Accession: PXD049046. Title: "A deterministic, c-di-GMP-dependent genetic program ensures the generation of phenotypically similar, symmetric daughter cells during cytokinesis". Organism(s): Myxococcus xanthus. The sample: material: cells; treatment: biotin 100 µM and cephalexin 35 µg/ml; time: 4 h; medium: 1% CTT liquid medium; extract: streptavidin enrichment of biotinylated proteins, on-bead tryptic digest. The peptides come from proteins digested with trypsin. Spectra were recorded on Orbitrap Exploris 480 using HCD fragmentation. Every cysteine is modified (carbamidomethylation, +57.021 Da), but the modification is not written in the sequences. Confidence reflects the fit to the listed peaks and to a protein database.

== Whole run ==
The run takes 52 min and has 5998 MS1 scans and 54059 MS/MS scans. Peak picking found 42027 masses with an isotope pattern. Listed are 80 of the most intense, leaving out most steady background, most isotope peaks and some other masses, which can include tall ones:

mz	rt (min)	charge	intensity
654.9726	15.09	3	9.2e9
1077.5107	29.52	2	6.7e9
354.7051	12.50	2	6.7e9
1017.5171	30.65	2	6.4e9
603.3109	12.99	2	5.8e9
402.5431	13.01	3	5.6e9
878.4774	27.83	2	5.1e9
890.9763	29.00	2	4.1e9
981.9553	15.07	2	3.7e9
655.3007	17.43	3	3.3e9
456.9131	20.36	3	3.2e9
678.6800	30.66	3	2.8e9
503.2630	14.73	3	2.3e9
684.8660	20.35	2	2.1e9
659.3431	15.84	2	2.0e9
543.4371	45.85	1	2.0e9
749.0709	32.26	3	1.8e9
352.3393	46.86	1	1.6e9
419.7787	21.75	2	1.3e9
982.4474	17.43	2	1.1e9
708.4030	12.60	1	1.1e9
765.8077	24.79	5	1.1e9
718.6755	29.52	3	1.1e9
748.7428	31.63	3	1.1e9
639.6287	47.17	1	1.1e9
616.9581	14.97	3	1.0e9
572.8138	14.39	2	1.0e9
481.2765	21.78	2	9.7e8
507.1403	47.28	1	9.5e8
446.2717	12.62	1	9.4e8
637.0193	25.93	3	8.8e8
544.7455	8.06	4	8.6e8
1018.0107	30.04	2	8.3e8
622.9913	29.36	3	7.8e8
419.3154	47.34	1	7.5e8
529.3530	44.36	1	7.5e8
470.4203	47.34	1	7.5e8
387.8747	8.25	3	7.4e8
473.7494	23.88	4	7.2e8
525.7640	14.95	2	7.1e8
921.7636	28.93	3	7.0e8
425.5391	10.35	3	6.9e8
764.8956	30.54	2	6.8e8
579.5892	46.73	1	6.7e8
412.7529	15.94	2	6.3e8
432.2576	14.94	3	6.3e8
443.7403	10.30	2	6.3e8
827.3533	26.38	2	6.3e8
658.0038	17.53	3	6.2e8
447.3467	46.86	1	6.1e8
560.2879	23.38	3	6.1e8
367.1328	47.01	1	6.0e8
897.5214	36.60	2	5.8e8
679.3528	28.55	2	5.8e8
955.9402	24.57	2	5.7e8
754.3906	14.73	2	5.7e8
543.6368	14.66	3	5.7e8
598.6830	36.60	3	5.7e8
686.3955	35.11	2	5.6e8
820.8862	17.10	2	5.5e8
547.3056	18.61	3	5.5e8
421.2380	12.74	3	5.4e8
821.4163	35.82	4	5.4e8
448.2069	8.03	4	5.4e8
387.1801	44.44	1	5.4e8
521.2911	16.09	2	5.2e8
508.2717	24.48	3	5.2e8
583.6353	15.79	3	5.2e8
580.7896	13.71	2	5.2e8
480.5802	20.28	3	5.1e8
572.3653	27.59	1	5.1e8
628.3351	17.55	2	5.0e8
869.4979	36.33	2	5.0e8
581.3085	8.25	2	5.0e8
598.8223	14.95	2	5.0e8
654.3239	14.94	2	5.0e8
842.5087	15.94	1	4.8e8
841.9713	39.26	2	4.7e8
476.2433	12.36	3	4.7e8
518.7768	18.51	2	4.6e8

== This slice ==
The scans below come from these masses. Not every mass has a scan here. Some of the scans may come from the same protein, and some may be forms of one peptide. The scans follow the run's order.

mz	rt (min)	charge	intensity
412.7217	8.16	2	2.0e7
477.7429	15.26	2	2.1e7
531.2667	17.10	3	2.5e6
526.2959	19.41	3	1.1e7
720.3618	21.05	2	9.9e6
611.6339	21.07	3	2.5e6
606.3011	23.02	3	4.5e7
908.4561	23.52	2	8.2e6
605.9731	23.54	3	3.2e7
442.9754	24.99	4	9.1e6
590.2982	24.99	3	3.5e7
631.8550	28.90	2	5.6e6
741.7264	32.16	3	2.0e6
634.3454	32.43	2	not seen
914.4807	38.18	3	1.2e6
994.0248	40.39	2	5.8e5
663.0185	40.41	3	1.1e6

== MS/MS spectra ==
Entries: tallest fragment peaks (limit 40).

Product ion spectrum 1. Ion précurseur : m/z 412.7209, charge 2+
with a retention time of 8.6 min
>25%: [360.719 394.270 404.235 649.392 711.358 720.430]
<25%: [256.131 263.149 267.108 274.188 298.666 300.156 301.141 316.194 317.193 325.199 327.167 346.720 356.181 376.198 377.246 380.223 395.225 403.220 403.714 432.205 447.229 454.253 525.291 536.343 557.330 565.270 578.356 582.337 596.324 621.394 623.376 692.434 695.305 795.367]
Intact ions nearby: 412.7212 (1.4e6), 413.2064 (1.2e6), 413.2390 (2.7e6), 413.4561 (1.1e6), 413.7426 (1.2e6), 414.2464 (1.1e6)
Candidate sequences: {"LDAAHAAR": "99%"}
From: Aldehyde dehydrogenase family protein (MXAN_5040, Q1D2C8)
Peak identities:
ion	m/z
y5++	263.149
y6++	298.666
b3	300.156
y3	317.193
y7++	356.181
p-H2O++	403.714
y4	454.253
y5	525.291
y6	596.324
y7	711.358

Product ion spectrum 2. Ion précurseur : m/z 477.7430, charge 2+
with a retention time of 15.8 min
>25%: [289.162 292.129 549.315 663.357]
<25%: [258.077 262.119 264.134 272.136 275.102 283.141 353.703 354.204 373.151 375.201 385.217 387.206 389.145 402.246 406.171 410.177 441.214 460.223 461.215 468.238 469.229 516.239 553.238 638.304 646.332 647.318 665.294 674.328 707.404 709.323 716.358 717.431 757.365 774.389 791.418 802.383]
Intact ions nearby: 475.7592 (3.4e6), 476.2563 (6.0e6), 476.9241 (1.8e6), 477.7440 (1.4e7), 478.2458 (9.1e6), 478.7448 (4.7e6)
Candidate sequences: {"YQNFIGGR": "99%"}
From: Aldehyde dehydrogenase family protein (MXAN_5040, Q1D2C8)
Peak identities:
ion	m/z
NF internal	262.119
a2	264.134
y3-NH3	272.136
b2-NH3	275.102
y3	289.162
b2	292.129
NFI internal	375.201
y4-NH3	385.217
b3-NH3	389.145
y4	402.246
b3	406.171
p-NH3++	469.229
y5	549.315
b4	553.238
y6-NH3	646.332
y6	663.357
y7-NH3	774.389
y7	791.418

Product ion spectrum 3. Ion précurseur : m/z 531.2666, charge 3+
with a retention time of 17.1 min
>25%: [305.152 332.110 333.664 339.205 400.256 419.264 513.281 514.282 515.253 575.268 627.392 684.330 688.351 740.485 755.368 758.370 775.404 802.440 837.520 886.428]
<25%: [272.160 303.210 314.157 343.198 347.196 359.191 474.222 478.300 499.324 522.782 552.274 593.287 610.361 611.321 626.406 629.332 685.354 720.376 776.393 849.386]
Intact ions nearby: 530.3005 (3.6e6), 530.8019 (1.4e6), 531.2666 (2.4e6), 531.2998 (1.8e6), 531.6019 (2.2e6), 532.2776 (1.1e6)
Candidate sequences: {"EFLKEEQLTDDPK": "90%"}
From: Oxidase, FAD binding (MXAN_1676, Q1DBP5)
Peak identities:
ion	m/z
TDD internal	332.110
QLT internal	343.198
y3	359.191
y4	474.222
y5	575.268
y10-NH3++	593.287
b5-H2O	629.332
y6	688.351
b6-H2O	758.370
b6	776.393
b7-H2O	886.428

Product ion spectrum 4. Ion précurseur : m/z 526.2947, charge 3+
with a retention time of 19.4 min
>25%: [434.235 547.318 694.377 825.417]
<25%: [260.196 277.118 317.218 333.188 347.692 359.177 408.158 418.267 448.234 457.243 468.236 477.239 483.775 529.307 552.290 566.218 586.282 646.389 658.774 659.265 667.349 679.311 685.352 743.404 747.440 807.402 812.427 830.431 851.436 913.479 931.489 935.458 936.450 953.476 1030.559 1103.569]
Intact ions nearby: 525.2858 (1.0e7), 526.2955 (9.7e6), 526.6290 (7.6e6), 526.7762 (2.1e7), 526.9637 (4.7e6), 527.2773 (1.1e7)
Candidate sequences: {"FVVKPDGSTVLTGTR": "99%"}
From: Oxidase, FAD binding (MXAN_1676, Q1DBP5)
Peak identities:
ion	m/z
y3	333.188
y4	434.235
b9-H2O++	457.243
y5-H2O	529.307
y5	547.318
y11++	552.290
y6	646.389
b7	743.404
y7	747.440
b8-H2O	812.427
b8	830.431
b9-H2O	913.479
b9	931.489
b10	1030.559
y11	1103.569
Likely co-fragmented peptide: VQMFETGIK, 2+, precursor 526.78. Ions: y2 260.196, y3 317.218, b3 359.177, y4 418.267, y6 694.377, y7 825.417, y8 953.476

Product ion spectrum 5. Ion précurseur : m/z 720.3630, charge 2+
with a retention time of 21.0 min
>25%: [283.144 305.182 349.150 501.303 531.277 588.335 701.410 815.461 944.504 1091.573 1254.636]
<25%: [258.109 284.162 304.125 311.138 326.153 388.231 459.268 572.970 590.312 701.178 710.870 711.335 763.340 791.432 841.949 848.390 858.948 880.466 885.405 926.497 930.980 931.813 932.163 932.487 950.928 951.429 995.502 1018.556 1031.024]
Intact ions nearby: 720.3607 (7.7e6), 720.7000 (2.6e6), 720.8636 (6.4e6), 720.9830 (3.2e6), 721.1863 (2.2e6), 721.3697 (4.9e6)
Candidate sequences: {"GQYFENISPVTGK": "99%"}
From: Aldehyde dehydrogenase family protein (MXAN_5040, Q1D2C8)
Peak identities:
ion	m/z
YF-CO internal	283.144
SPV internal	284.162
y3	305.182
YF internal	311.138
b3	349.150
y5	501.303
y6	588.335
y8	815.461
y9-H2O	926.497
y9	944.504
y10	1091.573
y11	1254.636

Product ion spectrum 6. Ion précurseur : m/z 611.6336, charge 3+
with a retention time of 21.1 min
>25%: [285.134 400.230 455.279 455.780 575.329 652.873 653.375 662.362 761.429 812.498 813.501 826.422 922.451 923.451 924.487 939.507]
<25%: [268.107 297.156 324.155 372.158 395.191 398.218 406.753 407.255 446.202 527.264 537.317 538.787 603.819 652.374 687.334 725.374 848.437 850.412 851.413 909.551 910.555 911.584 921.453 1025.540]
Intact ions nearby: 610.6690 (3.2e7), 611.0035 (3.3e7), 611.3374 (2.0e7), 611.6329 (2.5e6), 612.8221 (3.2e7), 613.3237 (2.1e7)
Candidate sequences: no peptide assigned

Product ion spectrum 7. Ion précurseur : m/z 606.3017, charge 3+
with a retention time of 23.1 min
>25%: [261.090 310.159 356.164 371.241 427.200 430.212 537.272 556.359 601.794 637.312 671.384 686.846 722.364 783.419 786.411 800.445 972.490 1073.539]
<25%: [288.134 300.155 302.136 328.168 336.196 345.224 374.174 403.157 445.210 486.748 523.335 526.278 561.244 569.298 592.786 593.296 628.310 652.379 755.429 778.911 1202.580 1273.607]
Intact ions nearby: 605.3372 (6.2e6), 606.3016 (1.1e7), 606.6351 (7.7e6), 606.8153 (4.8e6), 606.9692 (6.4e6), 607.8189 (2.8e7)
Candidate sequences: {"EMLAVAETWDN(+0.98)GKPVR": "99%"}
From: Aldehyde dehydrogenase family protein (MXAN_5040, Q1D2C8)
Peak identities:
ion	m/z
b2	261.090
TW internal	288.134
VAE internal	300.155
AET internal	302.136
y6++	336.196
b3-H2O	356.164
y3	371.241
b3	374.174
b4-H2O	427.200
b4	445.210
y8++	486.748
y9++	537.272
y5	556.359
y10-H2O++	592.786
y10++	601.794
y11-H2O++	628.310
y11++	637.312
y6	671.384
y12++	686.846
y13++	722.364
y14++	778.911
y7	786.411
y8	972.490
y9	1073.539
y10	1202.580
y11	1273.607

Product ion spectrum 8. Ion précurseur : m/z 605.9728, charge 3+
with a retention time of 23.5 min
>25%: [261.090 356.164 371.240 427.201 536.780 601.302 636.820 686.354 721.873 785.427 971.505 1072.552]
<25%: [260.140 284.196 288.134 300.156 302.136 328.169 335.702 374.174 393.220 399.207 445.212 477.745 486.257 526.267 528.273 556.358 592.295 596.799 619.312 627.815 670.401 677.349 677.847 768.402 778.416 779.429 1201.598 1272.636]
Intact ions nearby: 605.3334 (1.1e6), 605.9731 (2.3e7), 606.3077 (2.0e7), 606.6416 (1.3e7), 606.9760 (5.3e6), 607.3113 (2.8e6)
Compared with scan 7, this peptide measures about 0.99 Da lighter. The peaks in common include that scan's b2, b3, b4, y3 and y5. Shifted by that mass, divided by the ion's charge: scan 7's y6 to 670.401, y6++ to 335.702, y7 to 785.427, y8 to 971.505, y8++ to 486.257.
Candidate sequences: {"EMLAVAETWDNGKPVR": "99%"}
From: Aldehyde dehydrogenase family protein (MXAN_5040, Q1D2C8)
Peak identities:
ion	m/z
TW-CO internal	260.140
b2	261.090
LAV internal	284.196
TW internal	288.134
VAE internal	300.156
AET internal	302.136
y6++	335.702
b3-H2O	356.164
y3	371.240
b3	374.174
y7++	393.220
b4-H2O	427.201
b4	445.212
y8-NH3++	477.745
y8++	486.257
b5-H2O	526.267
y9-NH3++	528.273
y9++	536.780
y5	556.358
y10-H2O++	592.295
y10++	601.302
y11-H2O++	627.815
y11++	636.820
y6	670.401
y12-H2O++	677.349
y12-NH3++	677.847
y12++	686.354
y13++	721.873
y7-NH3	768.402
y14++	778.416
y7	785.427
y8	971.505
y9	1072.552
y10	1201.598
y11	1272.636

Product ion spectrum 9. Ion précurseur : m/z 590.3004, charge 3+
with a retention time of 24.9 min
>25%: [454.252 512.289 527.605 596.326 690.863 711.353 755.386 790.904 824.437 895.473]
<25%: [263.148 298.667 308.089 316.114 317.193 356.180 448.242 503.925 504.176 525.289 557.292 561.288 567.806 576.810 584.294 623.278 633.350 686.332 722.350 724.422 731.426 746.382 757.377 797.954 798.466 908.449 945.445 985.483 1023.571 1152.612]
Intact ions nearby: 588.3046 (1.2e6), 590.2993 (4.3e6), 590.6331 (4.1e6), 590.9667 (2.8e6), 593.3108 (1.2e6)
Compared with scan 1, the neutral mass is about 944.45 Da heavier. Recurring here: scan 1's y3, y4, y5, y5++, y6, y6++, y7 and y7++.
Candidate sequences: {"STAEDIEKALDAAHAAR": "99%"}
From: Aldehyde dehydrogenase family protein (MXAN_5040, Q1D2C8)
Peak identities:
ion	m/z
y5++	263.148
y6++	298.667
AED internal	316.114
y3	317.193
y7++	356.180
y9++	448.242
y4	454.252
y14+++	503.925
y10++	512.289
y5	525.289
y15+++	527.605
y16+++	561.288
y11-H2O++	567.806
y11++	576.810
p-H2O+++	584.294
y6	596.326
y12++	633.350
y13++	690.863
y7	711.353
y14-H2O++	746.382
y14++	755.386
y15++	790.904
y8	824.437
y9	895.473
b9	945.445
y10	1023.571
y11	1152.612

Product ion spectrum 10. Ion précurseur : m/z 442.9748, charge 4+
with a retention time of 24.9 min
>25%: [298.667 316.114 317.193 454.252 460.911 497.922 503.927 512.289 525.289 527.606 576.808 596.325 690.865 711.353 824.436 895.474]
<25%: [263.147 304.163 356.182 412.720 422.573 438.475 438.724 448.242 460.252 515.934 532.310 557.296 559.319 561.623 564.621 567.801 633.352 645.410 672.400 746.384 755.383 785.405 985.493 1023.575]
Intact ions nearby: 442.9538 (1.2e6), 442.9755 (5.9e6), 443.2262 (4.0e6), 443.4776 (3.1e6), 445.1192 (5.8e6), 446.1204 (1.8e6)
Same neutral mass as scan 9, at another charge and at about the same time. The peaks in common include scan 9's y10, y10++, y11++, y12++, y13++, y14++, y14+++ and y15+++.
Candidate sequences: {"STAEDIEKALDAAHAAR": "99%"}
From: Aldehyde dehydrogenase family protein (MXAN_5040, Q1D2C8)
Peak identities:
ion	m/z
y5++	263.147
y6++	298.667
AED internal	316.114
y3	317.193
y7++	356.182
y8++	412.720
y12+++	422.573
p-H2O++++	438.475
p-NH3++++	438.724
y9++	448.242
y4	454.252
y13+++	460.911
y14+++	503.927
y10++	512.289
y5	525.289
y15+++	527.606
y11-H2O++	567.801
y11++	576.808
y6	596.325
y12++	633.352
y13++	690.865
y7	711.353
y14-H2O++	746.384
y14++	755.383
y8	824.436
y9	895.474
y10	1023.575

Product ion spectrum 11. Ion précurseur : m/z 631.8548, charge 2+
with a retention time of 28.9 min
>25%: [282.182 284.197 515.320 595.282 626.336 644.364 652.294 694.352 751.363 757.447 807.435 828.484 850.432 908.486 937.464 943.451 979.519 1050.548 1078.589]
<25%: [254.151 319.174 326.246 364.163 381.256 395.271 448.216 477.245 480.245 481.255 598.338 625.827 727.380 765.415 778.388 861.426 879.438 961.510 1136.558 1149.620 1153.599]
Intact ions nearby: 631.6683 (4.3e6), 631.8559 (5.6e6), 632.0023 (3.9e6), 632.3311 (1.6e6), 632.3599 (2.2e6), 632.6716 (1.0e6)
Candidate sequences: {"LAVATLVFEGSR": "90%"}
From: Oxidase, FAD binding (MXAN_1676, Q1DBP5)
Peak identities:
ion	m/z
b3	284.197
y3	319.174
y4	448.216
y9-H2O++	481.255
y5	595.282
y6	694.352
y7	807.435
y8	908.486
y9-H2O	961.510
y9	979.519
y10	1078.589
y11	1149.620

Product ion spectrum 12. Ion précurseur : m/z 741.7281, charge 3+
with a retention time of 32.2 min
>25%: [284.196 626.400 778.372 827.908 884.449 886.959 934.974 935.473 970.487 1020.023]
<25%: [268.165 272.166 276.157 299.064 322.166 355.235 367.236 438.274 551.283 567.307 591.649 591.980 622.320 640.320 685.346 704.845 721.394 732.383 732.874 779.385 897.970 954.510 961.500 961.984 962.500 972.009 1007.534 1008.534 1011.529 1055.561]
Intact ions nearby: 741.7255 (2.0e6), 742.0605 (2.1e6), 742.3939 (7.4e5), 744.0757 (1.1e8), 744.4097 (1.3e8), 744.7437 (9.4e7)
Candidate sequences: {"LAVATLVFEGSREEVAFQEK": "99%"}
From: Oxidase, FAD binding (MXAN_1676, Q1DBP5)
Peak identities:
ion	m/z
y2	276.157
b3	284.196
b4	355.235
b5-H2O	438.274
y4	551.283
y5	622.320
y11++	640.320
y12++	704.845
y6	721.394
y13++	778.372
y14++	827.908
y15++	884.449
y16++	934.974
y16++ iso1	935.473
y17-H2O++	961.500
y17-NH3++	961.984
y17++	970.487
y18-NH3++	1011.529
y18++	1020.023
y19++	1055.561

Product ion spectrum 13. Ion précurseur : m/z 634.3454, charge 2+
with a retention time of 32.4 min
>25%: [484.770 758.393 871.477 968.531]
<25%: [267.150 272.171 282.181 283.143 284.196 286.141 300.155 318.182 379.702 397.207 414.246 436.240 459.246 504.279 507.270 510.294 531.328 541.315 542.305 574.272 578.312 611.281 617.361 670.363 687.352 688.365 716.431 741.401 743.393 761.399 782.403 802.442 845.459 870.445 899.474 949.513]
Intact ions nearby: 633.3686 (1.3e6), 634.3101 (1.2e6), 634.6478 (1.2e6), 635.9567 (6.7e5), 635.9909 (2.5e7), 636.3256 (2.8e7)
Candidate sequences: {"ADIPLAIDHFR": "99%"}
From: Aldehyde dehydrogenase family protein (MXAN_5040, Q1D2C8)
Peak identities:
ion	m/z
PLA internal	282.181
b3	300.155
y6++	379.702
b4	397.207
y7++	436.240
y3	459.246
y8++	484.770
b5	510.294
y9++	541.315
y4	574.272
y5	687.352
y6	758.393
y7	871.477
y8	968.531

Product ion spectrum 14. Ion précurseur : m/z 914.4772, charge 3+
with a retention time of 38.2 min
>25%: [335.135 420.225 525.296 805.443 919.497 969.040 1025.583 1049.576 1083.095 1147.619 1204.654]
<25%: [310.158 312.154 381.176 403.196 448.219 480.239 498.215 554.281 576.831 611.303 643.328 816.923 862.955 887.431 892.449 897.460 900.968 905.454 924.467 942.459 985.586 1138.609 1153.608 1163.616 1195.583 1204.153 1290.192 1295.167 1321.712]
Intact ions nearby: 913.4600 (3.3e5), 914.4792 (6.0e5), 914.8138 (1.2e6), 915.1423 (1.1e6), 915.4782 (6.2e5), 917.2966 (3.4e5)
Candidate sequences: {"YGNIEDLVLDMQVVTPQGIVERPR": "90%"}
From: Oxidase, FAD binding (MXAN_1676, Q1DBP5)
Peak identities:
ion	m/z
b3	335.135
a4	420.225
b4	448.219
y10++	576.831
y14++	805.443
y15++	862.955
b8-NH3	887.431
y16++	919.497
y17++	969.040
y18++	1025.583
y19++	1083.095
y20-H2O++	1138.609
y20++	1147.619
y21++	1204.153
y21++ iso1	1204.654

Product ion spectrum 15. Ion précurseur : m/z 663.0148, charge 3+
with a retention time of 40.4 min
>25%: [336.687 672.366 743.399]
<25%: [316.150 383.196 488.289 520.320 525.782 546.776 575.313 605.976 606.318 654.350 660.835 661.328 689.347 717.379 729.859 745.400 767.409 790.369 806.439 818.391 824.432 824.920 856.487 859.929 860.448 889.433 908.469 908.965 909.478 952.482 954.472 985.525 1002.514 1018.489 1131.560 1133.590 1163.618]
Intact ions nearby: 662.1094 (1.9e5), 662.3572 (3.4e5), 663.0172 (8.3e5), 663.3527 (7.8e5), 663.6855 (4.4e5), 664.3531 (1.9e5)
Candidate sequences: {"VLEAFEEALELAPSALER": "99%"}
From: Stilbene synthase (BHS09_33270, A0AAE6KVF5)
Peak identities:
ion	m/z
y6++	336.687
y4	488.289
y5	575.313
y6-H2O	654.350
y6	672.366
b6	689.347
y7	743.399
b7	818.391
y8	856.487
b8	889.433
y9	985.525
b9	1002.514
b10	1131.560

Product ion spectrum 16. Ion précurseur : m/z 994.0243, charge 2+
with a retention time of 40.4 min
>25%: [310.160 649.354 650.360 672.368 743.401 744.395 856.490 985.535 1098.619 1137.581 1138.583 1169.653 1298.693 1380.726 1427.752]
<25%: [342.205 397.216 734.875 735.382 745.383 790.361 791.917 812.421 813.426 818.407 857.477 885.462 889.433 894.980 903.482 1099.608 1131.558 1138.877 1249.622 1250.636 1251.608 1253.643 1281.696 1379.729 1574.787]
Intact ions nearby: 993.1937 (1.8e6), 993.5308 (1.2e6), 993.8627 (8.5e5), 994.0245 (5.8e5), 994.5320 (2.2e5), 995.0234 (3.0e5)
The same neutral mass as scan 15, at another charge and at about the same time. Shared peaks include scan 15's b7, b8, b10, y6, y7, y8 and y9.
Candidate sequences: {"VLEAFEEALELAPSALER": "99%"}
From: Stilbene synthase (BHS09_33270, A0AAE6KVF5)
Peak identities:
ion	m/z
b3	342.205
y6	672.368
y7	743.401
b7	818.407
y8	856.490
b8	889.433
y9	985.535
y10	1098.619
b10	1131.558
y11	1169.653
y12	1298.693
y13	1427.752
y14	1574.787

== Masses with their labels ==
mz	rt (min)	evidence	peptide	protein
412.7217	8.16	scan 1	LDAAHAAR	Aldehyde dehydrogenase family protein (Q1D2C8)
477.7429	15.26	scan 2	YQNFIGGR	Aldehyde dehydrogenase family protein (Q1D2C8)
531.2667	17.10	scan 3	EFLKEEQLTDDPK	Oxidase, FAD binding (Q1DBP5)
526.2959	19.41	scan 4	FVVKPDGSTVLTGTR	Oxidase, FAD binding (Q1DBP5)
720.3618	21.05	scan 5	GQYFENISPVTGK	Aldehyde dehydrogenase family protein (Q1D2C8)
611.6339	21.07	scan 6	unlabelled	-
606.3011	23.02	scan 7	EMLAVAETWDN(+0.98)GKPVR	Aldehyde dehydrogenase family protein (Q1D2C8)
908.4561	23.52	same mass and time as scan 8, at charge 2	EMLAVAETWDNGKPVR	Aldehyde dehydrogenase family protein (Q1D2C8)
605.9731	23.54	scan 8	EMLAVAETWDNGKPVR	Aldehyde dehydrogenase family protein (Q1D2C8)
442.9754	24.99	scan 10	STAEDIEKALDAAHAAR	Aldehyde dehydrogenase family protein (Q1D2C8)
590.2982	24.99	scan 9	STAEDIEKALDAAHAAR	Aldehyde dehydrogenase family protein (Q1D2C8)
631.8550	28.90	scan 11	LAVATLVFEGSR	Oxidase, FAD binding (Q1DBP5)
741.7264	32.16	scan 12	LAVATLVFEGSREEVAFQEK	Oxidase, FAD binding (Q1DBP5)
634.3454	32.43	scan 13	ADIPLAIDHFR	Aldehyde dehydrogenase family protein (Q1D2C8)
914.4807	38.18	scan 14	YGNIEDLVLDMQVVTPQGIVERPR	Oxidase, FAD binding (Q1DBP5)
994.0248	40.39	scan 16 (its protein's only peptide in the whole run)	VLEAFEEALELAPSALER	Stilbene synthase (A0AAE6KVF5) (rests on one peptide)
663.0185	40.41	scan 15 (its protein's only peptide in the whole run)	VLEAFEEALELAPSALER	Stilbene synthase (A0AAE6KVF5) (rests on one peptide)

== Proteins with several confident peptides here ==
- Scans 1, 2, 5, 7, 8, 9, 10 and 13: 6 peptides of Aldehyde dehydrogenase family protein (MXAN_5040, Q1D2C8). These scans cover residues 19-26, 33-45, 53-69, 96-111 and 116-126 of its 506 residues.
- Scans 3, 4, 11, 12 and 14: 5 peptides of Oxidase, FAD binding (MXAN_1676, Q1DBP5). These scans cover residues 61-75, 127-139, 285-308 and 422-441 of its 631 residues.